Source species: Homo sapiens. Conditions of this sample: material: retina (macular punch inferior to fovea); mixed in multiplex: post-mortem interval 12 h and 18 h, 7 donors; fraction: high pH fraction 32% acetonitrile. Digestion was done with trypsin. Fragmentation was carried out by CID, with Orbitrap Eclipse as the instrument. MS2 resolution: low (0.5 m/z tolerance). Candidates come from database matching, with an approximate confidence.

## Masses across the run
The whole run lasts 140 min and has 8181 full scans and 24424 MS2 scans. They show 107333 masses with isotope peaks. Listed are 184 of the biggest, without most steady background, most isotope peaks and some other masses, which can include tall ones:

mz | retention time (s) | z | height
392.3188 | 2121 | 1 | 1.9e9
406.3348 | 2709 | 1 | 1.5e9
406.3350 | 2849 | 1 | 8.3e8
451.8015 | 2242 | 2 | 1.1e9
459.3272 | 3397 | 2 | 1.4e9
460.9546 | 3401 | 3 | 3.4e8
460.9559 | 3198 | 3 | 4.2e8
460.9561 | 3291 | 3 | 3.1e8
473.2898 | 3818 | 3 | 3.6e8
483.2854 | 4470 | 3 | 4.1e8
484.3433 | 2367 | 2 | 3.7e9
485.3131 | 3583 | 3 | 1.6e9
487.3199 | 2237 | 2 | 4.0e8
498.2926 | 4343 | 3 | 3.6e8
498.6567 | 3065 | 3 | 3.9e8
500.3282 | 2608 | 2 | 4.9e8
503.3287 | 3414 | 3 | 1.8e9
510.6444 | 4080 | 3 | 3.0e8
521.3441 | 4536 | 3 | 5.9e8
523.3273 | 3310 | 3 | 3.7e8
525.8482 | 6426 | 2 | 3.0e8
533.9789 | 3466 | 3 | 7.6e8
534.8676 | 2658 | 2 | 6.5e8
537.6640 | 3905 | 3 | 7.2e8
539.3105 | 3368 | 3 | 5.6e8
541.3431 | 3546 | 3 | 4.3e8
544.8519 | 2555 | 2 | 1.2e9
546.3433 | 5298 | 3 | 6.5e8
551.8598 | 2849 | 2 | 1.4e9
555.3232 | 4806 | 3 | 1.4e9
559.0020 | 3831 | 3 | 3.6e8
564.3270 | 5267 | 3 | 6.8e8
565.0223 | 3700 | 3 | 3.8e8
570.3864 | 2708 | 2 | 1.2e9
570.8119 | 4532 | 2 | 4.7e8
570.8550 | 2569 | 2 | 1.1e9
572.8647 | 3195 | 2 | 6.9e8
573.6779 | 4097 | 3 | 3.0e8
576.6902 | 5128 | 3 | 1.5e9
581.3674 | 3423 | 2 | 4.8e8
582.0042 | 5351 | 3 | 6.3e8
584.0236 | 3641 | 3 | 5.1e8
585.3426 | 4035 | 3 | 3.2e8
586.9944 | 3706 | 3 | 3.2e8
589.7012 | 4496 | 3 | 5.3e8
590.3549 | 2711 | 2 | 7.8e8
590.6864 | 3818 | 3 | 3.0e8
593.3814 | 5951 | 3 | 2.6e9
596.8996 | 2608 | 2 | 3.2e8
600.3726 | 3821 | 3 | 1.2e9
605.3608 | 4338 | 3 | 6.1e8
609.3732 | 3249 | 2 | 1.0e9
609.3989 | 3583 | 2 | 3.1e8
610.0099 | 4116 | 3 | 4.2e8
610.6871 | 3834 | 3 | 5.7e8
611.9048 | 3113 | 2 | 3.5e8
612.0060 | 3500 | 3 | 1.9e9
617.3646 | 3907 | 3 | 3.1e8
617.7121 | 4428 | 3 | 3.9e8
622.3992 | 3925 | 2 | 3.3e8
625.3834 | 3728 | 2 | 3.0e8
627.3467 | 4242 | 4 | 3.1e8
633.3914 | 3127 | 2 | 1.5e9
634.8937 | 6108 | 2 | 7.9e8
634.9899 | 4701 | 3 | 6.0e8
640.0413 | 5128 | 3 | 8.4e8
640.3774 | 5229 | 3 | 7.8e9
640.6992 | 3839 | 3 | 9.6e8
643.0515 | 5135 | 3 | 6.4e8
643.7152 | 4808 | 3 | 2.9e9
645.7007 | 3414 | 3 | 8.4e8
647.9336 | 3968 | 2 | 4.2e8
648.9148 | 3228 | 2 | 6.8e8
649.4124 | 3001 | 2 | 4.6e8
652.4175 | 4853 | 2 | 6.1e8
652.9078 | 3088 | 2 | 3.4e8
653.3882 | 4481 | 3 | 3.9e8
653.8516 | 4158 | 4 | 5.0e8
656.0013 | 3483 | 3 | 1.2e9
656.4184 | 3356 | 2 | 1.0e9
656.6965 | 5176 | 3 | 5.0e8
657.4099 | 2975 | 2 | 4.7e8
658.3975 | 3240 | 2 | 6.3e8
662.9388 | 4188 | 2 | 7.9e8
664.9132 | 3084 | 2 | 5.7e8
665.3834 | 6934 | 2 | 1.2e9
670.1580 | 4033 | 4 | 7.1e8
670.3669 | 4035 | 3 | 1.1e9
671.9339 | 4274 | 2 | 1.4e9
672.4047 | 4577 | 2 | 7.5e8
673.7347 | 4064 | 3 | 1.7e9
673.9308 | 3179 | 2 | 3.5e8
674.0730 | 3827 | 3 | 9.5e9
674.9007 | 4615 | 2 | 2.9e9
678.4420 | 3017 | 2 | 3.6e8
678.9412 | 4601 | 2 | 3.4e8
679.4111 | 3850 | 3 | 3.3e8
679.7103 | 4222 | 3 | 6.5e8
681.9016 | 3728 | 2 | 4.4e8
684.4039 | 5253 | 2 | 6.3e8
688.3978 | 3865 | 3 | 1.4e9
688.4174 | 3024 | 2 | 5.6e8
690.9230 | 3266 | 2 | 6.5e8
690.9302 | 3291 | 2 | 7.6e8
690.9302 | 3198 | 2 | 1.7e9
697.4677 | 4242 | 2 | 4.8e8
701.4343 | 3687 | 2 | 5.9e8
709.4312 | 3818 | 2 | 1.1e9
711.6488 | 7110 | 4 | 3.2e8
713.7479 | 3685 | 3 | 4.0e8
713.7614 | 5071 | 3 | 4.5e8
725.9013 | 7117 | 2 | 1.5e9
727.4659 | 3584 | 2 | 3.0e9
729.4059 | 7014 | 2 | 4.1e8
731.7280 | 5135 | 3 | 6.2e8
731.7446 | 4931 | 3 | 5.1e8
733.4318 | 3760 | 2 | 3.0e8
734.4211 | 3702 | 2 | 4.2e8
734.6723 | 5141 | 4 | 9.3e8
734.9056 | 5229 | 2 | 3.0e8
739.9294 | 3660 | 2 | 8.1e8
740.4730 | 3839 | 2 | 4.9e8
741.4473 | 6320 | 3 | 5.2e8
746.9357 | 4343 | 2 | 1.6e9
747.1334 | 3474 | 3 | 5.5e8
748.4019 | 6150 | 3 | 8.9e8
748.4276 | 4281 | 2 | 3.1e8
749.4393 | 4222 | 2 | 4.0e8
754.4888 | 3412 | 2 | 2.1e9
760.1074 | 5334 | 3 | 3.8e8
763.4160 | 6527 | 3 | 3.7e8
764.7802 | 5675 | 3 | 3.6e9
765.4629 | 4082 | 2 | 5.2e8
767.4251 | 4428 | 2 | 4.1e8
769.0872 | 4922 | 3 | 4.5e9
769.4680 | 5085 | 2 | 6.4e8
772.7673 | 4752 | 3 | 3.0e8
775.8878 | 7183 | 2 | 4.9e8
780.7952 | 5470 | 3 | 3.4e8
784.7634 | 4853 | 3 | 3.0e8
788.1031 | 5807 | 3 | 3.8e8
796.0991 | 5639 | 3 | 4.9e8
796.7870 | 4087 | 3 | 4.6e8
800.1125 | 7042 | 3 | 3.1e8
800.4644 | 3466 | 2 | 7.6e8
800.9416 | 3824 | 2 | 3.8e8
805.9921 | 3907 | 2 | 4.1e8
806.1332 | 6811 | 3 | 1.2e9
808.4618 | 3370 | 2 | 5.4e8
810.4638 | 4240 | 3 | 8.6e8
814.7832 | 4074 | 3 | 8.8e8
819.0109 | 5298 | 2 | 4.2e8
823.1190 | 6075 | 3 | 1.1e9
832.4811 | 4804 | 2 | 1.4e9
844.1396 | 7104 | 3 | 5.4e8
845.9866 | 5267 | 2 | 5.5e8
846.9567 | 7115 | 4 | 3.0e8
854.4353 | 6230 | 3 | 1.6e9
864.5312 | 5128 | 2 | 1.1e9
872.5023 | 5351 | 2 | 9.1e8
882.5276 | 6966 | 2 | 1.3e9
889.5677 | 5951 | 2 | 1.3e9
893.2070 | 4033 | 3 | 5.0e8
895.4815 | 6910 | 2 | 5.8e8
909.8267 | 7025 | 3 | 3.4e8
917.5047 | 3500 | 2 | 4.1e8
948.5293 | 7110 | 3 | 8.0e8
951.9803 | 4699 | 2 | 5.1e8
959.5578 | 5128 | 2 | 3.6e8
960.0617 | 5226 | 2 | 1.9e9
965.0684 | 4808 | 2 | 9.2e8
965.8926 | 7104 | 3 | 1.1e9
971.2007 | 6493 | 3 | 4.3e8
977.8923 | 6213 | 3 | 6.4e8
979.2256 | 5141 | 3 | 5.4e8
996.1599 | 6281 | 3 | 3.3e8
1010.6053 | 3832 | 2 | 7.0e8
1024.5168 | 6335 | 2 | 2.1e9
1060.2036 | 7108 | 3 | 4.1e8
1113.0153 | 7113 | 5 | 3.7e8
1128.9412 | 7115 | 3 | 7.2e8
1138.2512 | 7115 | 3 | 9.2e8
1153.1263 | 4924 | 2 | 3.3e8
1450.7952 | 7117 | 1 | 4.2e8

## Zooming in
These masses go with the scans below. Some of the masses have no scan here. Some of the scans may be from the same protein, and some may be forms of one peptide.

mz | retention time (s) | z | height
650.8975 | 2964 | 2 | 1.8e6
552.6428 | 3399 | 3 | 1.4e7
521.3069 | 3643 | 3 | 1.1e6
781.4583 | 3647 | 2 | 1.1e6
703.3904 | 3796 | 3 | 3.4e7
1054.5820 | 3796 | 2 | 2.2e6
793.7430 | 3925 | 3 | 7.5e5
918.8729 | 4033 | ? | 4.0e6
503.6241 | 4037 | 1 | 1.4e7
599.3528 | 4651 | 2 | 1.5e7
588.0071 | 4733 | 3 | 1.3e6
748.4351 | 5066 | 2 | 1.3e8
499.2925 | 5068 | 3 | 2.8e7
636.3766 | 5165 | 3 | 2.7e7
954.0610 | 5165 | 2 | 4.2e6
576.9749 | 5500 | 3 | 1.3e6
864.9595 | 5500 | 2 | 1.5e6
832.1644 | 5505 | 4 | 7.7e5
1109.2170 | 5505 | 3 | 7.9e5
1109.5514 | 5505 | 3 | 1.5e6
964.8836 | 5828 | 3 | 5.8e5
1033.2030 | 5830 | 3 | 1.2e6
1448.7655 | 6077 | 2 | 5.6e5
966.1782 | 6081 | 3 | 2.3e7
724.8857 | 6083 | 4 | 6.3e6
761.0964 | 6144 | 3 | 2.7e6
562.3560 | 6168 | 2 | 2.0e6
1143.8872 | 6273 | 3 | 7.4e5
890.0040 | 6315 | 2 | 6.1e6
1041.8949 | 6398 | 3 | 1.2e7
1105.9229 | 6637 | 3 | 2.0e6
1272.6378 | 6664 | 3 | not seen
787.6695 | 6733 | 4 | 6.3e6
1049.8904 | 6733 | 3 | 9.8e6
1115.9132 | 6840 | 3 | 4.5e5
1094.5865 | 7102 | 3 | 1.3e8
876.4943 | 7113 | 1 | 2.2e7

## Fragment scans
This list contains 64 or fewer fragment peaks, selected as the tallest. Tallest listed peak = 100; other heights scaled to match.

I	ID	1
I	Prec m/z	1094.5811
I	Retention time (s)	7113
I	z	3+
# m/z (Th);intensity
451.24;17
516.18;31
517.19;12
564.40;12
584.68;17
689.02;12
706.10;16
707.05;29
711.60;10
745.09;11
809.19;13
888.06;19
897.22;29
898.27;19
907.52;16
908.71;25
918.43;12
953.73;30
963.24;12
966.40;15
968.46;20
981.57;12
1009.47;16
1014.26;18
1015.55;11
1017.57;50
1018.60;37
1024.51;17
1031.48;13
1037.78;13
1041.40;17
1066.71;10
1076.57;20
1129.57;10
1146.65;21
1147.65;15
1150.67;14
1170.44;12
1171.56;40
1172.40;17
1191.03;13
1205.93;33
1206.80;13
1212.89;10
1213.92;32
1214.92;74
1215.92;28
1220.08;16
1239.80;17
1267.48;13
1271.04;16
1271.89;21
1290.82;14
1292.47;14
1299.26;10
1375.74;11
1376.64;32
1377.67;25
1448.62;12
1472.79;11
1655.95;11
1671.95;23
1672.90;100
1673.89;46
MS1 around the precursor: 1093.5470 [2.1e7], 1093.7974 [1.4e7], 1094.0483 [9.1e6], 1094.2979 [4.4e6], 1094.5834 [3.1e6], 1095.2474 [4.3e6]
Best match: not identified

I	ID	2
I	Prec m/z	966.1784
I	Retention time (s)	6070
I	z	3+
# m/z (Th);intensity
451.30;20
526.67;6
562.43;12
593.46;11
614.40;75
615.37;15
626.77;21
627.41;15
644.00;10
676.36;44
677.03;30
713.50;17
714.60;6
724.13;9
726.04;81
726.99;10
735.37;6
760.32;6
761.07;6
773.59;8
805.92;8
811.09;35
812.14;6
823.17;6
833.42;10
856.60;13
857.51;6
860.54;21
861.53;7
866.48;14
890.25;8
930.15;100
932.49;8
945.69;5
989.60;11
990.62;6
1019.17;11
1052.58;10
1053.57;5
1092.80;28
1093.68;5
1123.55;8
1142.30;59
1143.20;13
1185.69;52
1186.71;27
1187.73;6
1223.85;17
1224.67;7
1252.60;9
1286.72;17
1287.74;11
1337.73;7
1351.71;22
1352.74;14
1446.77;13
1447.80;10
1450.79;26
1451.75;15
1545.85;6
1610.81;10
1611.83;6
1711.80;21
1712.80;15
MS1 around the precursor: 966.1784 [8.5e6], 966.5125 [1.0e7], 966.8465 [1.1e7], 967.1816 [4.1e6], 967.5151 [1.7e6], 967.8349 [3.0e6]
Best match: (+304.21)-VNYNAWAEVVC(+57.02)TPVEFVYK(+304.21) (99%)
Explained peaks: [(451.30, "y(1)"), (562.43, "b(7)(2+)"), (593.46, "y(7)(2+)"), (614.40, "y(2)"), (615.37, "y(2) 13C"), (644.00, "y(8)(2+)"), (676.36, "b(9)(2+)"), (713.50, "y(3)"), (714.60, "y(3) 13C"), (724.13, "y(9)(2+)"), (726.04, "b(10)(2+)"), (773.59, "y(10)(2+)"), (805.92, "b(11)(2+)"), (823.17, "y(11)(2+)"), (856.60, "b(12)(2+)"), (860.54, "y(4)"), (861.53, "y(4) 13C"), (866.48, "b(5)"), (945.69, "b(14)-18(2+)"), (989.60, "y(5)"), (990.62, "y(5) 13C"), (1019.17, "b(15)(2+)"), (1052.58, "b(6)"), (1053.57, "b(6) 13C"), (1092.80, "b(16)(2+)"), (1123.55, "b(7)"), (1142.30, "b(17)(2+)"), (1185.69, "y(7)"), (1186.71, "y(7) 13C"), (1223.85, "b(18)(2+)"), (1252.60, "b(8)"), (1286.72, "y(8)"), (1287.74, "y(8) 13C"), (1351.71, "b(9)"), (1352.74, "b(9) 13C"), (1446.77, "y(9)"), (1447.80, "y(9) 13C"), (1450.79, "b(10)"), (1451.75, "b(10) 13C"), (1545.85, "y(10)"), (1610.81, "b(11)"), (1611.83, "b(11) 13C"), (1711.80, "b(12)"), (1712.80, "b(12) 13C")]

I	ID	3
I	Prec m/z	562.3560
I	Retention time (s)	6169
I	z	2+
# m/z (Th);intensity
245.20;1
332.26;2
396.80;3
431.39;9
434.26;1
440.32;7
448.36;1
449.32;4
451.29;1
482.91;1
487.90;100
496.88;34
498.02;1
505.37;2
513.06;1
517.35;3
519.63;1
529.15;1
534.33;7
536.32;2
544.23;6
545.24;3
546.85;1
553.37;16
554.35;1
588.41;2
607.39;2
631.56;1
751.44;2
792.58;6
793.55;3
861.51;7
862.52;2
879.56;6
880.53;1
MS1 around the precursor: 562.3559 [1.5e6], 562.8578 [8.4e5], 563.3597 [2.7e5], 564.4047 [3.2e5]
Best match: (+304.21)-VIAGFSLL (75%); or something else (25%)
Explained peaks: [(245.20, "y(2)"), (332.26, "y(3)"), (517.35, "b(2)"), (553.37, "precursor-18(2+)"), (588.41, "b(3)"), (607.39, "y(6)"), (792.58, "b(5)"), (793.55, "b(5) 13C"), (861.51, "b(6)-18"), (862.52, "b(6)-18 13C"), (879.56, "b(6)"), (880.53, "b(6) 13C")]

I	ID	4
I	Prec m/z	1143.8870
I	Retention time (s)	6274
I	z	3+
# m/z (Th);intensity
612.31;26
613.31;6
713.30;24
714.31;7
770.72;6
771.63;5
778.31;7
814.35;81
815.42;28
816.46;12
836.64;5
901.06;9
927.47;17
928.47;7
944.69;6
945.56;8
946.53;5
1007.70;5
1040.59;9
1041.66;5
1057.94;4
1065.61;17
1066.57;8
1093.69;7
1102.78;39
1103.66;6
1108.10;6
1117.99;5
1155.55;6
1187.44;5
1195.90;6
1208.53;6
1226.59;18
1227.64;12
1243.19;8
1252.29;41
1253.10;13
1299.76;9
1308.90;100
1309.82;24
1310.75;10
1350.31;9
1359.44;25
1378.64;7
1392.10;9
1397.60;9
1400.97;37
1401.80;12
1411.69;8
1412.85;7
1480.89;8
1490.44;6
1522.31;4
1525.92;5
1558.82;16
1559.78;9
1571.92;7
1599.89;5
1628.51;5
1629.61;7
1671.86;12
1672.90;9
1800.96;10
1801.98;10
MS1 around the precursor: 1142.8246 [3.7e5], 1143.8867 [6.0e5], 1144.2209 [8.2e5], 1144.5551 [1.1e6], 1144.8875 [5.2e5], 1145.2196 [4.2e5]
Best match: (+304.21)-LFC(+57.02)SGPVSSATFLESC(+57.02)GVADLITTC(+57.02)YGGR (99%)
Explained peaks: [(612.31, "y(5)"), (613.31, "y(5) 13C"), (713.30, "y(6)"), (714.31, "y(6) 13C"), (814.35, "y(7)"), (901.06, "b(14)(2+)"), (927.47, "y(8)"), (928.47, "y(8) 13C"), (944.69, "b(15)(2+)"), (1040.59, "y(9)"), (1041.66, "y(9) 13C"), (1065.61, "b(7)"), (1066.57, "b(7) 13C"), (1093.69, "b(18)-18(2+)"), (1102.78, "b(18)(2+)"), (1155.55, "y(10)"), (1208.53, "y(11)-18"), (1226.59, "y(11)"), (1227.64, "y(11) 13C"), (1243.19, "b(21)-18(2+)"), (1252.29, "b(21)(2+)"), (1299.76, "b(22)-18(2+)"), (1308.90, "b(22)(2+)"), (1350.31, "b(23)-18(2+)"), (1359.44, "b(23)(2+)"), (1400.97, "b(24)-18(2+)"), (1411.69, "b(11)"), (1412.85, "b(11) 13C"), (1480.89, "b(25)-18(2+)"), (1558.82, "b(12)"), (1559.78, "b(12) 13C"), (1599.89, "b(27)(2+)"), (1628.51, "b(28)(2+)"), (1671.86, "b(13)"), (1672.90, "b(13) 13C"), (1800.96, "b(14)"), (1801.98, "b(14) 13C")]

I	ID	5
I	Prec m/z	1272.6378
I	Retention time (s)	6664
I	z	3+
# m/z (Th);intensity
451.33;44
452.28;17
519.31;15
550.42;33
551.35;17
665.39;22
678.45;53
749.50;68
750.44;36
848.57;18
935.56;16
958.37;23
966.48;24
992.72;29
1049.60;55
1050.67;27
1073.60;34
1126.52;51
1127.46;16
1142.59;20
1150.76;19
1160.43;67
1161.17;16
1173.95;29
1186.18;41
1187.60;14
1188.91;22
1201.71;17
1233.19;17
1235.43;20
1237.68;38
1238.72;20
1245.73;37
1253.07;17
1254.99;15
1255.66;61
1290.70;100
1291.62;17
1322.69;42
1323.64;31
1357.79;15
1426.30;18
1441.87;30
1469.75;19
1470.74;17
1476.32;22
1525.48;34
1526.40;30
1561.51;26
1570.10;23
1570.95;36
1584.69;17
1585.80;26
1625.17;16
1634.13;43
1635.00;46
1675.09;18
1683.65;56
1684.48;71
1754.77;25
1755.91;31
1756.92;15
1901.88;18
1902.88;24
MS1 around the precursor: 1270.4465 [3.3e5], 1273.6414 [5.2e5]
Best match: (+304.21)-FNVGEDC(+57.02)PVFDGLFEFC(+57.02)QLSTGGSVAGAVK(+304.21) (99%)
Explained peaks: [(451.33, "y(1)"), (550.42, "y(2)"), (665.39, "b(3)"), (678.45, "y(4)"), (749.50, "y(5)"), (750.44, "y(5) 13C"), (848.57, "y(6)"), (935.56, "y(7)"), (958.37, "y(16)(2+)"), (966.48, "b(6)"), (992.72, "y(8)"), (1049.60, "y(9)"), (1050.67, "y(9) 13C"), (1126.52, "b(7)"), (1127.46, "b(7) 13C"), (1150.76, "y(10)"), (1173.95, "y(20)(2+)"), (1237.68, "y(11)"), (1238.72, "y(11) 13C"), (1322.69, "b(9)"), (1323.64, "b(9) 13C"), (1469.75, "b(10)"), (1470.74, "b(10) 13C"), (1525.48, "b(25)-18(2+)"), (1570.10, "b(26)(2+)"), (1584.69, "b(11)"), (1634.13, "b(28)(2+)"), (1683.65, "b(29)(2+)"), (1754.77, "b(13)"), (1755.91, "b(13) 13C"), (1901.88, "b(14)"), (1902.88, "b(14) 13C")]

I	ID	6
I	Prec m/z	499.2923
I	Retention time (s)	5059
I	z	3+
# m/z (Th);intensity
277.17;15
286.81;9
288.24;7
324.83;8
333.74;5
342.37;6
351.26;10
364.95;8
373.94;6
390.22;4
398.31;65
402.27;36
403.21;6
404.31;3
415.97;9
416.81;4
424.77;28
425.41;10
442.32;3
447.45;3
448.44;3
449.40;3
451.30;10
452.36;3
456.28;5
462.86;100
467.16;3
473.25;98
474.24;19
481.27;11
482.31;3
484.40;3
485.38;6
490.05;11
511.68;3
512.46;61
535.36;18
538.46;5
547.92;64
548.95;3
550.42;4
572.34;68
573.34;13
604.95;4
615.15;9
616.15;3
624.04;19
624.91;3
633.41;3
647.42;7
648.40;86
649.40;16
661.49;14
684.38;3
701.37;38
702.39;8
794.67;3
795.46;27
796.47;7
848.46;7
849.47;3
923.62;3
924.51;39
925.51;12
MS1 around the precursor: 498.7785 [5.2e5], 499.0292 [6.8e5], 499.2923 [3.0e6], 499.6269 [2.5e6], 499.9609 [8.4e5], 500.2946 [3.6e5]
Best match: (+304.21)-VMLFEVANLR (99%)
Explained peaks: [(286.81, "y(5)(2+)"), (288.24, "y(2)"), (351.26, "y(6)(2+)"), (398.31, "b(4)(2+)"), (402.27, "y(3)"), (403.21, "y(3) 13C"), (415.97, "y(7)-18(2+)"), (424.77, "y(7)(2+)"), (456.28, "y(4)-17"), (462.86, "b(5)(2+)"), (473.25, "y(4)"), (474.24, "y(4) 13C"), (481.27, "y(8)(2+)"), (512.46, "b(6)(2+)"), (535.36, "b(2)"), (547.92, "b(7)(2+)"), (572.34, "y(5)"), (573.34, "y(5) 13C"), (604.95, "b(8)(2+)"), (648.40, "b(3)"), (649.40, "b(3) 13C"), (661.49, "b(9)(2+)"), (684.38, "y(6)-17"), (701.37, "y(6)"), (702.39, "y(6) 13C"), (795.46, "b(4)"), (796.47, "b(4) 13C"), (848.46, "y(7)"), (849.47, "y(7) 13C"), (924.51, "b(5)"), (925.51, "b(5) 13C")]

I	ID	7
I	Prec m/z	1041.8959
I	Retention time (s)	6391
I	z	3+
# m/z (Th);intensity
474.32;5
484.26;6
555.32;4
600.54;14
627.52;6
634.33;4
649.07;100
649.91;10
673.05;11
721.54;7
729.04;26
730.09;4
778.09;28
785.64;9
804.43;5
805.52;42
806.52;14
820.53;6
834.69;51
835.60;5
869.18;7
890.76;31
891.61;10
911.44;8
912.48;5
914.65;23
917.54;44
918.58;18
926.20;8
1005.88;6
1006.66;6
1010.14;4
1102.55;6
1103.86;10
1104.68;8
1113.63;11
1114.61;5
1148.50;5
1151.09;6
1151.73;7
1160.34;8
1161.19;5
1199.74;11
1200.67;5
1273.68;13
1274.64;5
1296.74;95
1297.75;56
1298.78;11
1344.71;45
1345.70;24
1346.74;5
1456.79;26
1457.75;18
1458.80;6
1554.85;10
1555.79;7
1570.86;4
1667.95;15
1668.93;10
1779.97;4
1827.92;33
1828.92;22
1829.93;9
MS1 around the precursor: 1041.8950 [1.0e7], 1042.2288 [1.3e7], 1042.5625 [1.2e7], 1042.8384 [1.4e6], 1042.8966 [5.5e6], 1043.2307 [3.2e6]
Best match: (+304.21)-WSPELPVC(+57.02)APIIC(+57.02)PPPSIPTFATLR (99%)
Explained peaks: [(600.54, "y(11)(2+)"), (649.07, "y(12)(2+)"), (673.05, "b(9)(2+)"), (729.04, "y(13)(2+)"), (778.09, "b(11)(2+)"), (785.64, "y(14)(2+)"), (804.43, "b(4)"), (805.52, "y(7)"), (806.52, "y(7) 13C"), (834.69, "b(12)(2+)"), (890.76, "y(16)(2+)"), (914.65, "b(13)(2+)"), (917.54, "b(5)"), (918.58, "y(8)"), (926.20, "y(17)(2+)"), (1102.55, "y(10)"), (1103.86, "b(17)(2+)"), (1113.63, "b(7)"), (1114.61, "b(7) 13C"), (1151.09, "b(18)-18(2+)"), (1160.34, "b(18)(2+)"), (1199.74, "y(11)"), (1200.67, "y(11) 13C"), (1273.68, "b(8) or y(23)(2+)"), (1296.74, "y(12)"), (1297.75, "y(12) 13C"), (1344.71, "b(9)"), (1345.70, "b(9) 13C"), (1456.79, "y(13)"), (1457.75, "y(13) 13C"), (1554.85, "b(11)"), (1555.79, "b(11) 13C"), (1667.95, "b(12)"), (1668.93, "b(12) 13C"), (1779.97, "y(16)"), (1827.92, "b(13)"), (1828.92, "b(13) 13C")]

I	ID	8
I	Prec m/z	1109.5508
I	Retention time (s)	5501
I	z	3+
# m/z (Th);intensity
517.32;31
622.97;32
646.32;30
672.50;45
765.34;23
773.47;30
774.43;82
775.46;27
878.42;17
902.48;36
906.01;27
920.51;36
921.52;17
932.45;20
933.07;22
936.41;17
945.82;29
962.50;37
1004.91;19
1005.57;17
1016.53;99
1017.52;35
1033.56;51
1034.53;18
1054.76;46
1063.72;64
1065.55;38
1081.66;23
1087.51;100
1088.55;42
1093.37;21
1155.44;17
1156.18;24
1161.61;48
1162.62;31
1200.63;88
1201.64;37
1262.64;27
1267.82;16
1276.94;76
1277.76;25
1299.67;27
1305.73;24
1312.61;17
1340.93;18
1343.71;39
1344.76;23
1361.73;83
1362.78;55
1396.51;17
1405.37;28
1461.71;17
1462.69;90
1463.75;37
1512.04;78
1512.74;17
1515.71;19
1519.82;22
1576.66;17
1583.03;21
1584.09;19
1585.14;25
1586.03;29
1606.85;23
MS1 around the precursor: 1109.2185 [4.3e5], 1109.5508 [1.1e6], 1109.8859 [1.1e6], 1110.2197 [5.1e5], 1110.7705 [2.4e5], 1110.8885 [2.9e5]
Best match: (+304.21)-SYFAFLQTVTGSGM(+15.99)SEVIANQGAENVER via the M+1 peak (99%)
Explained peaks: [(517.32, "y(4)"), (646.32, "y(5)"), (773.47, "b(4)"), (774.43, "y(7)"), (775.46, "y(7) 13C"), (902.48, "y(8)"), (906.01, "b(14)(2+)"), (920.51, "b(5)"), (921.52, "b(5) 13C"), (932.45, "y(18)(2+)"), (1016.53, "y(9)"), (1017.52, "y(9) 13C"), (1033.56, "b(6)"), (1034.53, "b(6) 13C"), (1054.76, "b(17)-18(2+)"), (1063.72, "b(17)(2+)"), (1087.51, "y(10)"), (1088.55, "y(10) 13C"), (1161.61, "b(7)"), (1162.62, "b(7) 13C"), (1200.63, "y(11)"), (1201.64, "y(11) 13C"), (1262.64, "b(8)"), (1267.82, "b(21)-18(2+)"), (1276.94, "b(21)(2+) or y(24)(2+)"), (1299.67, "y(12)"), (1312.61, "y(25)(2+)"), (1340.93, "b(23)(2+)"), (1343.71, "b(9)-18"), (1361.73, "b(9)"), (1362.78, "b(9) 13C"), (1405.37, "b(24)(2+)"), (1462.69, "b(25)(2+) or b(10)"), (1512.04, "b(26)(2+)"), (1515.71, "y(14)"), (1519.82, "b(11)"), (1576.66, "b(27)(2+)"), (1606.85, "b(12)")]

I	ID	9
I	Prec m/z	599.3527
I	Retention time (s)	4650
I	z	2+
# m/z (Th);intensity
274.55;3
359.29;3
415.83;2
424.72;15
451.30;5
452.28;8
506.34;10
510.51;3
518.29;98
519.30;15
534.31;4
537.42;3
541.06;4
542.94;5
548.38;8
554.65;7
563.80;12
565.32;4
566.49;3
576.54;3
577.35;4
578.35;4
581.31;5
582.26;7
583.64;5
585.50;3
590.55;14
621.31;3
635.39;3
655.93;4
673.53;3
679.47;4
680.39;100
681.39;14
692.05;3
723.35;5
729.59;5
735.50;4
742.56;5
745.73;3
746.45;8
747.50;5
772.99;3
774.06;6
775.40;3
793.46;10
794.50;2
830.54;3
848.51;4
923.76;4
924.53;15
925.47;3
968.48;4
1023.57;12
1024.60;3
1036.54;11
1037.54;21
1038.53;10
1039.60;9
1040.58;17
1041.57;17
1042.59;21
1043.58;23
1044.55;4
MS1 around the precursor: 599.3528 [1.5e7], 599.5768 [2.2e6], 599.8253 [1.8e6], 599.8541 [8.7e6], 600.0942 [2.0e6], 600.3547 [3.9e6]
Best match: (+304.21)-FIDLMVR (98%)
Explained peaks: [(452.28, "b(1)"), (518.29, "y(4)"), (519.30, "y(4) 13C"), (537.42, "a(2)"), (565.32, "b(2)"), (590.55, "precursor-18(2+)"), (680.39, "b(3)"), (681.39, "b(3) 13C"), (746.45, "y(6)"), (747.50, "y(6) 13C"), (775.40, "b(4)-18"), (793.46, "b(4)"), (794.50, "b(4) 13C"), (924.53, "b(5)"), (925.47, "b(5) 13C"), (1023.57, "b(6)"), (1024.60, "b(6) 13C")]

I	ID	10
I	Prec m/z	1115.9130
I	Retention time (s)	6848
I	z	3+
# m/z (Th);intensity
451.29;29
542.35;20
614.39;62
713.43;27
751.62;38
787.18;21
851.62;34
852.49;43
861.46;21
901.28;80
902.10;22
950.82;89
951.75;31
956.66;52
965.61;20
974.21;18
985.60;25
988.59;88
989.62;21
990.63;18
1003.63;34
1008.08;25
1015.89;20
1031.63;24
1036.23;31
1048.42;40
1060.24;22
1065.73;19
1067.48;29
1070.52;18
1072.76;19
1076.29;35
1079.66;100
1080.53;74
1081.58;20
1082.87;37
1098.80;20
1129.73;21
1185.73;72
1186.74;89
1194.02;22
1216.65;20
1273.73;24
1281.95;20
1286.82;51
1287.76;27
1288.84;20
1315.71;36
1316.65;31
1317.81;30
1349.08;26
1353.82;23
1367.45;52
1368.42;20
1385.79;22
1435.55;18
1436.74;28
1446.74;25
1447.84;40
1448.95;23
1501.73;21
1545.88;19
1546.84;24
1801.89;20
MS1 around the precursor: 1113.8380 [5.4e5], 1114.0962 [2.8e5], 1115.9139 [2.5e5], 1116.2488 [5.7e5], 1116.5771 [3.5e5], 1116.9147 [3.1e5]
Relative to scan 2, the neutral mass is about 449.20 Da heavier. The peaks in common include scan 2's y(1), y(2), y(3), y(5), y(7), y(8), y(9) and y(10). Moved by the same mass, divided by the ion's charge: that scan's b(5) to 1315.71 (b(9) here), b(6) to 1501.73 (b(10) here), b(7)(2+) to 787.18 (b(11)(2+) here), b(9)(2+) to 901.28 (b(13)(2+) here), b(10)(2+) to 950.82 (b(14)(2+) here).
Best match: (+304.21)-VMAFVNYN(+0.98)AWAEVVC(+57.02)TPVEFVYK(+304.21) (65%); or (+304.21)-VMAFVN(+0.98)YNAWAEVVC(+57.02)TPVEFVYK(+304.21) (30%)
Explained peaks, assuming the first: [(451.29, "y(1)"), (614.39, "y(2)"), (713.43, "y(3)"), (787.18, "b(11)(2+)"), (851.62, "b(12)(2+)"), (852.49, "b(5)"), (901.28, "b(13)(2+)"), (950.82, "b(14)(2+)"), (989.62, "y(5)"), (1015.89, "y(14)(2+)"), (1129.73, "b(17)(2+) or b(7)"), (1185.73, "y(7)"), (1216.65, "a(8)"), (1286.82, "y(8)"), (1287.76, "y(8) 13C"), (1315.71, "b(9)"), (1316.65, "b(9) 13C"), (1446.74, "y(9)"), (1501.73, "b(10)"), (1545.88, "y(10)")]

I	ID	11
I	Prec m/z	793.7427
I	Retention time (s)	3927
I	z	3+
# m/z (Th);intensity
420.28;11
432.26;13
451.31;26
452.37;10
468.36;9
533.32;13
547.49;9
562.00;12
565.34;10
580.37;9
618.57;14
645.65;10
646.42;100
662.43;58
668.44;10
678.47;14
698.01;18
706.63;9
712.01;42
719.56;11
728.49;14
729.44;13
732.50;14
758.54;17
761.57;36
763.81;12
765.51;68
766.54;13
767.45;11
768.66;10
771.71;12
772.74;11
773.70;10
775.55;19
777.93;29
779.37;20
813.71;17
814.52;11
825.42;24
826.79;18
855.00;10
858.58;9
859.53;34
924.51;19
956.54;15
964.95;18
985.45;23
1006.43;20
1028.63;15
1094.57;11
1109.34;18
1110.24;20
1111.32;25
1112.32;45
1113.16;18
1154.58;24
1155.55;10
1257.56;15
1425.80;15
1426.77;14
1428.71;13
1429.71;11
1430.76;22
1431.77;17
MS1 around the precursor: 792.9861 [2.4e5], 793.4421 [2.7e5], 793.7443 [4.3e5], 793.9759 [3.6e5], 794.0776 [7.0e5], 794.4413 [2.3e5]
Best match: (+304.21)-YPIMDVAYHC(+57.02)YPNK(+304.21) (99%)
Explained peaks: [(451.31, "y(1)"), (452.37, "y(1) 13C"), (468.36, "b(1)"), (562.00, "y(6)(2+) or y(11)-18(3+)"), (565.34, "y(2) or b(2)"), (662.43, "y(3)"), (678.47, "b(3)"), (698.01, "b(9)(2+)"), (728.49, "y(9)(2+)"), (777.93, "b(10)(2+)"), (825.42, "y(4)"), (859.53, "b(11)(2+)"), (924.51, "b(5)"), (964.95, "b(13)(2+)"), (985.45, "y(5)"), (1094.57, "b(7)"), (1257.56, "b(8)")]

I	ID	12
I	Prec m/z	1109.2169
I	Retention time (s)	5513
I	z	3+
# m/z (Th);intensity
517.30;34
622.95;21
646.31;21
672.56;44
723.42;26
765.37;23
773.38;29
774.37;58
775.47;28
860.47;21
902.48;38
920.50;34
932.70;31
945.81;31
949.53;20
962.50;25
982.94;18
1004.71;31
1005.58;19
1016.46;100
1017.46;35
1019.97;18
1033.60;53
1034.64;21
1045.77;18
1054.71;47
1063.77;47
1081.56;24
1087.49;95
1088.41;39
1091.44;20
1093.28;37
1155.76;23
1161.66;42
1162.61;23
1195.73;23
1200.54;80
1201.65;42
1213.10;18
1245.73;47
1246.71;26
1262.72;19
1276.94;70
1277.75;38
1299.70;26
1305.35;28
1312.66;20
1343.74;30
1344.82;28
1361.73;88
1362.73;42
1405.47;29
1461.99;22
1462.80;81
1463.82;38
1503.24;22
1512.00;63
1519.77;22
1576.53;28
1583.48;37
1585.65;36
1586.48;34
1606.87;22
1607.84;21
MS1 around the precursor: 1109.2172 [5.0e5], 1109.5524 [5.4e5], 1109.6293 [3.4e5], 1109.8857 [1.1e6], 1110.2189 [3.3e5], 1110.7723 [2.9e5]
Best match: (+304.21)-SYFAFLQTVTGSGM(+15.99)SEVIANQGAENVER (99%)
Explained peaks: [(517.30, "y(4)"), (646.31, "y(5)"), (773.38, "b(4)"), (774.37, "y(7)"), (775.47, "y(7) 13C"), (860.47, "y(16)(2+)"), (902.48, "y(8)"), (920.50, "b(5)"), (932.70, "y(18)(2+)"), (949.53, "b(15)(2+)"), (982.94, "y(19)(2+)"), (1016.46, "y(9)"), (1017.46, "y(9) 13C"), (1033.60, "b(6)"), (1034.64, "b(6) 13C"), (1054.71, "b(17)-18(2+)"), (1063.77, "b(17)(2+)"), (1087.49, "y(10)"), (1088.41, "y(10) 13C"), (1155.76, "b(19)(2+)"), (1161.66, "b(7)"), (1162.61, "b(7) 13C"), (1200.54, "y(11)"), (1201.65, "y(11) 13C"), (1213.10, "b(20)(2+)"), (1262.72, "b(8)"), (1276.94, "b(21)(2+) or y(24)(2+)"), (1299.70, "y(12)"), (1305.35, "b(22)(2+)"), (1312.66, "y(25)(2+)"), (1343.74, "b(9)-18"), (1344.82, "b(9)-18 13C"), (1361.73, "b(9)"), (1362.73, "b(9) 13C"), (1405.47, "b(24)(2+)"), (1462.80, "b(10)"), (1463.82, "b(10) 13C"), (1512.00, "b(26)(2+)"), (1519.77, "b(11)"), (1576.53, "b(27)(2+)"), (1606.87, "b(12)"), (1607.84, "b(12) 13C")]

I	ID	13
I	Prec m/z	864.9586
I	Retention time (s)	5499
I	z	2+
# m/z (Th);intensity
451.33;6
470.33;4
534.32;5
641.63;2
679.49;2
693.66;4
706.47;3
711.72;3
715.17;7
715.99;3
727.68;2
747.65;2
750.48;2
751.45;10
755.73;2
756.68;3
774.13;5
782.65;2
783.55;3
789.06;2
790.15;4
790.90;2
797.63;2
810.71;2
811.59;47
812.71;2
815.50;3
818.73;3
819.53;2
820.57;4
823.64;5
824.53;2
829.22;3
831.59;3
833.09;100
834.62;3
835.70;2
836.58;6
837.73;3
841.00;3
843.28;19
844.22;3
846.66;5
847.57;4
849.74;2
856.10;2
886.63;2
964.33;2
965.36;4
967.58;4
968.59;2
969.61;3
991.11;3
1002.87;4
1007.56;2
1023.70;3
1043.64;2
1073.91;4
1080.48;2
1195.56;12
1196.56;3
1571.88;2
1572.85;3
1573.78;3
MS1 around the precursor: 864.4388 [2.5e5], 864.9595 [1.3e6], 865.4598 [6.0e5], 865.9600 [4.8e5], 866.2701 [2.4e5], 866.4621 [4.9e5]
Best match: (+304.21)-AC(+57.02)GLNFIDLM(+15.99)VR (90%)
Explained peaks: [(534.32, "y(4)"), (706.47, "b(4)"), (820.57, "b(5)"), (967.58, "b(6)"), (968.59, "b(6) 13C"), (1023.70, "y(8)"), (1080.48, "b(7)"), (1195.56, "b(8)"), (1196.56, "b(8) 13C")]

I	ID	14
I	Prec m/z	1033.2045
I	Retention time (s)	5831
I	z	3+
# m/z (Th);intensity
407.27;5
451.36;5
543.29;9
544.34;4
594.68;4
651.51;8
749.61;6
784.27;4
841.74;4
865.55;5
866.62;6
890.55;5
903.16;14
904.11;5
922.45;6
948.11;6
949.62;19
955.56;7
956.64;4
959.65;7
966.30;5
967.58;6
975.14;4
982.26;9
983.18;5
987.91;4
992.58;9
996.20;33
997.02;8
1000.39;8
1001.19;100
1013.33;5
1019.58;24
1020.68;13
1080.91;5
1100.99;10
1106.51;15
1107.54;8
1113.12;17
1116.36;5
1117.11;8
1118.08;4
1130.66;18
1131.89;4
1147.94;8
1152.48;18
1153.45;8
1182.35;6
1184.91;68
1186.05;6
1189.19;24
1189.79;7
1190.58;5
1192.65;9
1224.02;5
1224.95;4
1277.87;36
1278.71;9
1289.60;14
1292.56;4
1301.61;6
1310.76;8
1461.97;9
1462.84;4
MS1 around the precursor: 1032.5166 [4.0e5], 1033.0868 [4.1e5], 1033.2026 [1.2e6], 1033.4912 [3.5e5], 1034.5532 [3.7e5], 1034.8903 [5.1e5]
Best match: (+304.21)-GHGDILQYLLTC(+57.02)EWSPGPPQPGTLR via the M+1 peak (99%)
Explained peaks: [(543.29, "y(5)"), (544.34, "y(5) 13C"), (651.51, "b(9)(2+)"), (784.27, "b(5)"), (865.55, "y(8)"), (903.16, "b(13)(2+)"), (922.45, "y(9)"), (996.20, "b(14)(2+)"), (1019.58, "y(10)"), (1020.68, "y(10) 13C"), (1100.99, "y(19)(2+)"), (1106.51, "y(11)"), (1107.54, "y(11) 13C"), (1277.87, "b(20)(2+)"), (1292.56, "y(12)"), (1301.61, "b(9)"), (1461.97, "b(24)(2+)")]

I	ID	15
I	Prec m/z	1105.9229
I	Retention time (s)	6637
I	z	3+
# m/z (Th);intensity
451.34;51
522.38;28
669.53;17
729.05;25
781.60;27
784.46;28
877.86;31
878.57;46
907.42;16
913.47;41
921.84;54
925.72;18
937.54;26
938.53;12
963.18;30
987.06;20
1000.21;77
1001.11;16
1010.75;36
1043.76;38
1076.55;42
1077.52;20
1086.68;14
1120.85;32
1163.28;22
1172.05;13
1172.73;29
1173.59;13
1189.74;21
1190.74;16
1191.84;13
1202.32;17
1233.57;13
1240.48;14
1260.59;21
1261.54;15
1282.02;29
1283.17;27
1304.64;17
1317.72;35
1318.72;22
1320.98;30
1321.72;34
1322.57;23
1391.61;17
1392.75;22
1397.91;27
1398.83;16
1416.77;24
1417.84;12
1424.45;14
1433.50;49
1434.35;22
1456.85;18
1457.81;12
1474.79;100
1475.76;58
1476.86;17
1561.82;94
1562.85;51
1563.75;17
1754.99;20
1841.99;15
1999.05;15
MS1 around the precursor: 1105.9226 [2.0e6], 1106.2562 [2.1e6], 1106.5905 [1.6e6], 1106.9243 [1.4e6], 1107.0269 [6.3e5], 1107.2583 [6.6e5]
Best match: (+304.21)-IIQDYYC(+57.02)TLSPLQVQLYEDFAK(+304.21) (99%)
Explained peaks: [(451.34, "y(1)"), (522.38, "y(2)"), (669.53, "y(3)"), (781.60, "b(10)(2+)"), (784.46, "y(4)"), (877.86, "y(12)(2+)"), (913.47, "y(5)"), (921.84, "y(13)(2+)"), (937.54, "b(5)"), (938.53, "b(5) 13C"), (1000.21, "b(14)(2+)"), (1076.55, "y(6)"), (1077.52, "y(6) 13C"), (1120.85, "b(16)(2+)"), (1189.74, "y(7)"), (1190.74, "y(7) 13C"), (1202.32, "b(17)(2+)"), (1260.59, "b(7)"), (1261.54, "b(7) 13C"), (1317.72, "y(8)"), (1318.72, "y(8) 13C"), (1397.91, "b(20)(2+)"), (1416.77, "y(9)"), (1417.84, "y(9) 13C"), (1424.45, "b(21)-18(2+)"), (1433.50, "b(21)(2+)"), (1456.85, "b(9)-18"), (1457.81, "b(9)-18 13C"), (1474.79, "b(9)"), (1475.76, "b(9) 13C"), (1561.82, "b(10)"), (1562.85, "b(10) 13C"), (1754.99, "y(12)"), (1841.99, "y(13)"), (1999.05, "b(14)")]

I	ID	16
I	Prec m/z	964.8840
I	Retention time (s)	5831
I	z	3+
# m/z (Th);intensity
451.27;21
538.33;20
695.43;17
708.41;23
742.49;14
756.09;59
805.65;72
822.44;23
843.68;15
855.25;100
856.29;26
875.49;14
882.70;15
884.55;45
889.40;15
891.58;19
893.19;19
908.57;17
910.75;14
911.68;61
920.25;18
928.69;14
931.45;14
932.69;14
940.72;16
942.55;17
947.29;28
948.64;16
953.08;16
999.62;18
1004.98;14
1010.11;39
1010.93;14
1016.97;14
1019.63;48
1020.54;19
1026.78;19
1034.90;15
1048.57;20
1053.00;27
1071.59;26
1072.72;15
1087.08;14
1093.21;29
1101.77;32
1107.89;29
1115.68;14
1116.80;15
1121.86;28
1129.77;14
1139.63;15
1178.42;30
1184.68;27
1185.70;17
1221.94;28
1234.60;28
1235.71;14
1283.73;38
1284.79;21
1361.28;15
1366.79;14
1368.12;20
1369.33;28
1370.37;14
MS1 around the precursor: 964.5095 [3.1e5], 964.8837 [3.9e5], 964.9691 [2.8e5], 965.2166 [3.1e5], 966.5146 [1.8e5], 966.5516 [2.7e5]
Best match: (+304.21)-LENILLDSNGHVVLTDFGLSK(+304.21) (99%)
Explained peaks: [(451.27, "y(1)"), (538.33, "y(2)"), (708.41, "y(4)"), (756.09, "b(11)(2+)"), (805.65, "b(12)(2+)"), (855.25, "b(13)(2+)"), (889.40, "y(14)(2+)"), (911.68, "b(14)(2+)"), (947.29, "y(15)(2+)"), (953.08, "b(15)-18(2+)"), (1019.63, "b(16)(2+)"), (1071.59, "y(7)"), (1072.72, "y(7) 13C"), (1093.21, "b(17)(2+)"), (1115.68, "b(7)"), (1116.80, "y(18)(2+)"), (1121.86, "b(18)(2+)"), (1178.42, "b(19)(2+)"), (1184.68, "y(8)"), (1185.70, "y(8) 13C"), (1221.94, "b(20)(2+)"), (1283.73, "y(9)"), (1284.79, "y(9) 13C")]

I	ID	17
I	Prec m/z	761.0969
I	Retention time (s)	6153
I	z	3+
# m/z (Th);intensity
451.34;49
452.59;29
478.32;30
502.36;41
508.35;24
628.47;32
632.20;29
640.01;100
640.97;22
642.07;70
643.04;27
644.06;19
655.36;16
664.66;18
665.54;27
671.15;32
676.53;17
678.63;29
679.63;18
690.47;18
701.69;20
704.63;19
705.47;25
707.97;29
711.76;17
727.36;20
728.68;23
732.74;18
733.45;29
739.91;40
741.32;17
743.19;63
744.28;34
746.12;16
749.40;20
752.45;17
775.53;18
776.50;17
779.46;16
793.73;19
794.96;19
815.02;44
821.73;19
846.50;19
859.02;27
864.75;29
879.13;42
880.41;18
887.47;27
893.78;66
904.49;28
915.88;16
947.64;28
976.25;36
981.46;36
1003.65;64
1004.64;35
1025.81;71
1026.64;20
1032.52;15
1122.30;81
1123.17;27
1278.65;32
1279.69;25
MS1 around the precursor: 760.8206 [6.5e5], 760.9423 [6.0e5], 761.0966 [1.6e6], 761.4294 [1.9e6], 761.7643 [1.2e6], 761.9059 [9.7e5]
Best match: (+304.21)-PLLFEVPSITTDSVFVGR (99%)
Explained peaks: [(478.32, "y(4)"), (628.47, "b(3)"), (640.01, "y(12)(2+)"), (642.07, "b(9)-18(2+)"), (701.69, "b(10)(2+)"), (743.19, "b(11)-18(2+)"), (775.53, "b(4)"), (779.46, "y(7)"), (880.41, "y(8)"), (893.78, "b(14)-18(2+)"), (904.49, "b(5)"), (976.25, "b(15)(2+)"), (981.46, "y(9)"), (1003.65, "b(6)"), (1004.64, "b(6) 13C"), (1025.81, "b(16)(2+)"), (1278.65, "y(12)"), (1279.69, "y(12) 13C")]

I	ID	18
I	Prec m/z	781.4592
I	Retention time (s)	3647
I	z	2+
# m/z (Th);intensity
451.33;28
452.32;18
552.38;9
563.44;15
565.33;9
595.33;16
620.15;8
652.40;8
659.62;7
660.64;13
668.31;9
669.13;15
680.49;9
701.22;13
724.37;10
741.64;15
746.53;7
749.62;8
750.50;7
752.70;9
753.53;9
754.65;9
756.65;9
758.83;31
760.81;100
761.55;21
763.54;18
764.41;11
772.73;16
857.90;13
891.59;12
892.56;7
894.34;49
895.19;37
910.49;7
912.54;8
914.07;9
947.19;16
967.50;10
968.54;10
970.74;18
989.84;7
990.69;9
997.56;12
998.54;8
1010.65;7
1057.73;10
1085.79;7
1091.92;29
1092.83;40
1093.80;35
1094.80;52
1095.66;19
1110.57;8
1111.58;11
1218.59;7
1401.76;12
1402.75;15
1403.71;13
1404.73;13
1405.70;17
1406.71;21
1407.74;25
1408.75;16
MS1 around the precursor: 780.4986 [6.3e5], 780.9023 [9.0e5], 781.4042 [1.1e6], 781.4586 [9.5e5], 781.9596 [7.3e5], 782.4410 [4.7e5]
Best match: (+304.21)-FLSSVEGSK(+304.21) (99%)
Explained peaks: [(451.33, "y(1)"), (565.33, "b(2)"), (595.33, "y(3)"), (652.40, "b(3)"), (724.37, "y(4)"), (772.73, "precursor-18(2+)"), (910.49, "y(6)"), (967.50, "b(6)"), (997.56, "y(7)"), (998.54, "y(7) 13C"), (1110.57, "y(8)"), (1111.58, "b(8)")]

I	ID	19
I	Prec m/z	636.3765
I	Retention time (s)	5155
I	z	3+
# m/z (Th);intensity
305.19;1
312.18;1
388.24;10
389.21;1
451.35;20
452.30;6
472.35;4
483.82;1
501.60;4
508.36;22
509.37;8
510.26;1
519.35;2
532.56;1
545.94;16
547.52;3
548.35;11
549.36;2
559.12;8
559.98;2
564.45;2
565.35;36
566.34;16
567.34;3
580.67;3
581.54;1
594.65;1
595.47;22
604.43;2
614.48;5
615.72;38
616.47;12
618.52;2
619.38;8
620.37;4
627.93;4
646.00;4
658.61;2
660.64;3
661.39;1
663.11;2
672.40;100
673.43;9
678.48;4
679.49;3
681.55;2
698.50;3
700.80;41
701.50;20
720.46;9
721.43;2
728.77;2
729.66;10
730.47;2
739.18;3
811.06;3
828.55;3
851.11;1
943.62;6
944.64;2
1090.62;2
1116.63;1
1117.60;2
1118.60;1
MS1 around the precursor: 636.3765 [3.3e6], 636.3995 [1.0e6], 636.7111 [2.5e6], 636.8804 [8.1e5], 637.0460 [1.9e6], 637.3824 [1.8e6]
Best match: (+304.21)-SALYYVDLIGGK(+304.21) (99%)
Explained peaks: [(451.35, "y(1)"), (452.30, "y(1) 13C"), (501.60, "b(6)(2+)"), (508.36, "y(2)"), (509.37, "y(2) 13C"), (548.35, "a(3) or y(3)-17"), (565.35, "y(3)"), (566.34, "y(3) 13C"), (615.72, "b(8)(2+)"), (678.48, "y(4)"), (700.80, "b(10)(2+)"), (1116.63, "b(7)")]

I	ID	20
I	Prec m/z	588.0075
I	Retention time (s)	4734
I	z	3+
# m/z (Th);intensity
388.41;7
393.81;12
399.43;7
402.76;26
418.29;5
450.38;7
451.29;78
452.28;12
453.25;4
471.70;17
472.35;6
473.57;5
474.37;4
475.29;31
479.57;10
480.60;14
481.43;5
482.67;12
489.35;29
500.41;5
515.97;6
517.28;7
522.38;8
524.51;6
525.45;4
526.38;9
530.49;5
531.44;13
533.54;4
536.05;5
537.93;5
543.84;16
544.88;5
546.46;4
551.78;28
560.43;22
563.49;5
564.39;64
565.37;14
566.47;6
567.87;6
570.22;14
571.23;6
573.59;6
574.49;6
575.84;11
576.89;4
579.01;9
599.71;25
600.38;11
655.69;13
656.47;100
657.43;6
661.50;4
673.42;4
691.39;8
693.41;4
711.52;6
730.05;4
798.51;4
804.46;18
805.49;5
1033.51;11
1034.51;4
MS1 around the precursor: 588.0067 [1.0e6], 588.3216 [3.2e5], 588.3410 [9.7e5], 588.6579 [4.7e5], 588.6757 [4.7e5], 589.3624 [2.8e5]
Best match: (+304.21)-AVDTIC(+57.02)SFLK(+304.21) (99%)
Explained peaks: [(393.81, "b(5)-18(2+)"), (402.76, "b(5)(2+)"), (451.29, "y(1)"), (452.28, "y(1) 13C"), (475.29, "b(2)"), (479.57, "y(5)(2+)"), (482.67, "b(6)(2+)"), (526.38, "b(7)(2+)"), (564.39, "y(2)"), (565.37, "y(2) 13C"), (599.71, "b(8)(2+)"), (656.47, "b(9)(2+)"), (673.42, "b(4)-18"), (691.39, "b(4)"), (711.52, "y(3)"), (798.51, "y(4)"), (804.46, "b(5)"), (805.49, "b(5) 13C"), (1033.51, "b(7)-18"), (1034.51, "b(7)-18 13C")]

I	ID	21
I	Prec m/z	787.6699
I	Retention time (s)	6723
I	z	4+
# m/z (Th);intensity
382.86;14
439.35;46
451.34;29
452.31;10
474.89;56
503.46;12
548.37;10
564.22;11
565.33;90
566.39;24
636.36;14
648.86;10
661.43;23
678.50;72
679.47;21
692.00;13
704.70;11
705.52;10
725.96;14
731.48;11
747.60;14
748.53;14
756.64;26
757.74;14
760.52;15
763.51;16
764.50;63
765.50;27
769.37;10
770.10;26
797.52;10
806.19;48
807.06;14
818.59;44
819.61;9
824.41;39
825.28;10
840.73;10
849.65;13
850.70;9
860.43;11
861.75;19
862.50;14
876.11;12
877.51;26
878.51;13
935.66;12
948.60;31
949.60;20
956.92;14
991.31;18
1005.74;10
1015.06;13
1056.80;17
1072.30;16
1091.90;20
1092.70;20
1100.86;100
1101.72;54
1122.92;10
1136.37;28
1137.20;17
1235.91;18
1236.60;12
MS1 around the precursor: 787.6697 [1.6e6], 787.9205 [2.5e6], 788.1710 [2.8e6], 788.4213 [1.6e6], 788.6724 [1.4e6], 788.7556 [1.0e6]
Best match: (+304.21)-LFAQLAGDDM(+15.99)EVSATELMNILNK(+304.21) (99%)
Explained peaks: [(439.35, "b(5)(2+)"), (451.34, "y(1)"), (452.31, "y(1) 13C"), (474.89, "b(6)(2+)"), (548.37, "y(2)-17 or b(2)-17"), (565.33, "y(2) or b(2)"), (636.36, "b(3)"), (661.43, "y(3)-17"), (678.50, "y(3)"), (679.47, "y(3) 13C"), (725.96, "y(10)(2+)"), (756.64, "b(11)(2+)"), (764.50, "b(4)"), (765.50, "b(4) 13C"), (769.37, "y(11)(2+)"), (806.19, "b(12)(2+)"), (876.11, "b(14)-18(2+)"), (877.51, "b(5)"), (878.51, "b(5) 13C"), (935.66, "b(15)(2+)"), (948.60, "b(6)"), (949.60, "b(6) 13C"), (1005.74, "b(7) or y(15)-18(2+)"), (1056.80, "b(17)(2+)"), (1072.30, "y(16)(2+)"), (1092.70, "a(8)"), (1100.86, "y(17)(2+)"), (1136.37, "y(18)(2+)"), (1235.91, "b(20)(2+)")]

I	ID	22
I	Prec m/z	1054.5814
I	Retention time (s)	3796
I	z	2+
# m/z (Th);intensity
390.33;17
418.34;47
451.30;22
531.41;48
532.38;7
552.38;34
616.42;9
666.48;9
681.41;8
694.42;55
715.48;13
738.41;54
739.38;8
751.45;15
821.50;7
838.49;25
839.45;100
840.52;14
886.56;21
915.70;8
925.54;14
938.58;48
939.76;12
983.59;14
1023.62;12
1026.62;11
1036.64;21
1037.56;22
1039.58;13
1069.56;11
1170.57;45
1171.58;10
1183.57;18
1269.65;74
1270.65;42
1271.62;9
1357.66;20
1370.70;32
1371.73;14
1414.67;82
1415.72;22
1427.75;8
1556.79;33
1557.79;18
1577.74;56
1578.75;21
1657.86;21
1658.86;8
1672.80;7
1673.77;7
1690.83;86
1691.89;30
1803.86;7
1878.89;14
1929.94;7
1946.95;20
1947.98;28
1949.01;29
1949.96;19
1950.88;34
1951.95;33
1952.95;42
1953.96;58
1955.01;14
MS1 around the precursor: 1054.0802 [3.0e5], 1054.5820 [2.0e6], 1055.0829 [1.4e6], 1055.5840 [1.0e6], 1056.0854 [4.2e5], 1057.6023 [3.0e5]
Best match: (+304.21)-ILYGSSNMVTGETK(+304.21) (99%)
Explained peaks: [(390.33, "a(1)"), (418.34, "b(1)"), (451.30, "y(1)"), (531.41, "b(2)"), (532.38, "b(2) 13C"), (552.38, "y(2)"), (666.48, "a(3)"), (681.41, "y(3)"), (694.42, "b(3)"), (738.41, "y(4)"), (739.38, "y(4) 13C"), (751.45, "b(4)"), (838.49, "b(5)"), (839.45, "y(5)"), (840.52, "y(5) 13C"), (925.54, "b(6)"), (938.58, "y(6)"), (939.76, "y(6) 13C"), (1039.58, "b(7)"), (1069.56, "y(7)"), (1170.57, "b(8)"), (1171.58, "b(8) 13C"), (1183.57, "y(8)"), (1269.65, "b(9)"), (1270.65, "y(9)"), (1271.62, "y(9) 13C"), (1357.66, "y(10)"), (1370.70, "b(10)"), (1371.73, "b(10) 13C"), (1414.67, "y(11)"), (1415.72, "y(11) 13C"), (1427.75, "b(11)"), (1556.79, "b(12)"), (1557.79, "b(12) 13C"), (1577.74, "y(12)"), (1578.75, "y(12) 13C"), (1657.86, "b(13)"), (1658.86, "b(13) 13C"), (1672.80, "y(13)-18"), (1673.77, "y(13)-17"), (1690.83, "y(13)"), (1691.89, "y(13) 13C")]

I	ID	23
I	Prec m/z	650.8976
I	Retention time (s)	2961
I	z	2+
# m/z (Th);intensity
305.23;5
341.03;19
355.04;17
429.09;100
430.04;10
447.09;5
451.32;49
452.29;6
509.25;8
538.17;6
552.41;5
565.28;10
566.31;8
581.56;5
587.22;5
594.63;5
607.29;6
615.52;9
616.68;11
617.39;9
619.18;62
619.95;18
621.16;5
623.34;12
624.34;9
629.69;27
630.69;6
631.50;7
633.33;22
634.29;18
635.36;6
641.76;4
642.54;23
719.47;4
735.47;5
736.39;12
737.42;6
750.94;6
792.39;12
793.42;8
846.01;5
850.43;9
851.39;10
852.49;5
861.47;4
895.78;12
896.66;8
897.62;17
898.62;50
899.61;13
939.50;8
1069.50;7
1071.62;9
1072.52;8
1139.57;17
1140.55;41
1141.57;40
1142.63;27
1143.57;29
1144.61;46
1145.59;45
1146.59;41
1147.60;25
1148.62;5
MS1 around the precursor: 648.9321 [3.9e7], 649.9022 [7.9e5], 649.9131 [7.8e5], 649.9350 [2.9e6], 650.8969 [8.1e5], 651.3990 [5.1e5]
Best match: (+304.21)-GFGGLNK(+304.21) (80%); or something else (20%)
Explained peaks: [(451.32, "y(1)"), (452.29, "y(1) 13C"), (509.25, "b(2)"), (565.28, "y(2)"), (623.34, "b(4)"), (735.47, "y(4)"), (736.39, "b(5)"), (737.42, "b(5) 13C"), (792.39, "y(5)"), (793.42, "y(5) 13C"), (850.43, "b(6)"), (939.50, "y(6)")]

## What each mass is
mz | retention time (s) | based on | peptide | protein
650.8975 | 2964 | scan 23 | (+304.21)-GFGGLNK(+304.21) (uncertain) | VAT1L, if the peptide is right
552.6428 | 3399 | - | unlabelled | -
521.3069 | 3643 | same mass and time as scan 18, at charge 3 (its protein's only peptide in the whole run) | (+304.21)-FLSSVEGSK(+304.21) | TIGD4 (rests on one peptide)
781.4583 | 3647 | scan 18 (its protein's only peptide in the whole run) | (+304.21)-FLSSVEGSK(+304.21) | TIGD4 (rests on one peptide)
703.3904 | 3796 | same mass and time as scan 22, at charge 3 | (+304.21)-ILYGSSNMVTGETK(+304.21) | VAT1L
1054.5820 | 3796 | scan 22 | (+304.21)-ILYGSSNMVTGETK(+304.21) | VAT1L
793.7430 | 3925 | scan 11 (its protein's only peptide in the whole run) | (+304.21)-YPIMDVAYHC(+57.02)YPNK(+304.21) | SMPD3 (rests on one peptide)
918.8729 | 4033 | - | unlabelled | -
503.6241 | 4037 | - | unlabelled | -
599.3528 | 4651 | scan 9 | (+304.21)-FIDLMVR | VAT1L
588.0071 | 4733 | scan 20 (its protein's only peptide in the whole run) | (+304.21)-AVDTIC(+57.02)SFLK(+304.21) | OAS3 (rests on one peptide)
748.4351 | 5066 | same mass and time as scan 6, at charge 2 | (+304.21)-VMLFEVANLR | VAT1L
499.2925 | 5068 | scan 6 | (+304.21)-VMLFEVANLR | VAT1L
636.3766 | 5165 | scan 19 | (+304.21)-SALYYVDLIGGK(+304.21) | APEH
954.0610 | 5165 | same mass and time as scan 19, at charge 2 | (+304.21)-SALYYVDLIGGK(+304.21) | APEH
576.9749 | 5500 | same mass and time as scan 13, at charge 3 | (+304.21)-AC(+57.02)GLNFIDLM(+15.99)VR | VAT1L
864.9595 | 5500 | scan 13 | (+304.21)-AC(+57.02)GLNFIDLM(+15.99)VR | VAT1L
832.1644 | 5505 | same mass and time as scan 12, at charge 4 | (+304.21)-SYFAFLQTVTGSGM(+15.99)SEVIANQGAENVER | XPOT
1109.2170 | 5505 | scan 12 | (+304.21)-SYFAFLQTVTGSGM(+15.99)SEVIANQGAENVER | XPOT
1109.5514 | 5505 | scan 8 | (+304.21)-SYFAFLQTVTGSGM(+15.99)SEVIANQGAENVER via the M+1 peak | XPOT
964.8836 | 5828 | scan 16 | (+304.21)-LENILLDSNGHVVLTDFGLSK(+304.21) | RPS6KA5
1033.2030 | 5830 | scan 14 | (+304.21)-GHGDILQYLLTC(+57.02)EWSPGPPQPGTLR via the M+1 peak | TANC1
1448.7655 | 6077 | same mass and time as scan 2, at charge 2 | (+304.21)-VNYNAWAEVVC(+57.02)TPVEFVYK(+304.21) | VAT1L
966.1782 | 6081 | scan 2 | (+304.21)-VNYNAWAEVVC(+57.02)TPVEFVYK(+304.21) | VAT1L
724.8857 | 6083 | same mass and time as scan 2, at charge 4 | (+304.21)-VNYNAWAEVVC(+57.02)TPVEFVYK(+304.21) | VAT1L
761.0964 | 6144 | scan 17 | (+304.21)-PLLFEVPSITTDSVFVGR | TANC1
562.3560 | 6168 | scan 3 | (+304.21)-VIAGFSLL (uncertain) | VAT1L, if the peptide is right
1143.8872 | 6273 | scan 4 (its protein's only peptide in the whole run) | (+304.21)-LFC(+57.02)SGPVSSATFLESC(+57.02)GVADLITTC(+57.02)YGGR | GPD1 (rests on one peptide)
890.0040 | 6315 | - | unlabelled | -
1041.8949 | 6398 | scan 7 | (+304.21)-WSPELPVC(+57.02)APIIC(+57.02)PPPSIPTFATLR | APOH
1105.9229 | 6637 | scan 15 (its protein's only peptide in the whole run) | (+304.21)-IIQDYYC(+57.02)TLSPLQVQLYEDFAK(+304.21) | BTAF1 (rests on one peptide)
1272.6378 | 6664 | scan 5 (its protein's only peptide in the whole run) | (+304.21)-FNVGEDC(+57.02)PVFDGLFEFC(+57.02)QLSTGGSVAGAVK(+304.21) | HDAC2 (rests on one peptide)
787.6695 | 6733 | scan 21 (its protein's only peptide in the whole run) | (+304.21)-LFAQLAGDDM(+15.99)EVSATELMNILNK(+304.21) | CAPNS1 (rests on one peptide)
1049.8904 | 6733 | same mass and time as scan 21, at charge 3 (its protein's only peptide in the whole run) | (+304.21)-LFAQLAGDDM(+15.99)EVSATELMNILNK(+304.21) | CAPNS1 (rests on one peptide)
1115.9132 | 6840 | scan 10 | (+304.21)-VMAFVNYN(+0.98)AWAEVVC(+57.02)TPVEFVYK(+304.21) (site uncertain) | VAT1L
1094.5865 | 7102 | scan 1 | unlabelled | -
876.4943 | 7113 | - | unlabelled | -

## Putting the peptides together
- Scans 2, 6, 9, 10, 13 and 22: 6 peptides of Synaptic vesicle membrane protein VAT-1 homolog-like (VAT1L, Q9HCJ6). These scans cover residues 77-88, 126-148, 170-179 and 273-286 of its 419 residues. Scans 3 and 23 may belong here too.
- Scans 14 and 17: 2 peptides of Protein TANC1 (TANC1, Q9C0D5). These scans cover residues 371-388 and 1012-1036 of its 1861 residues.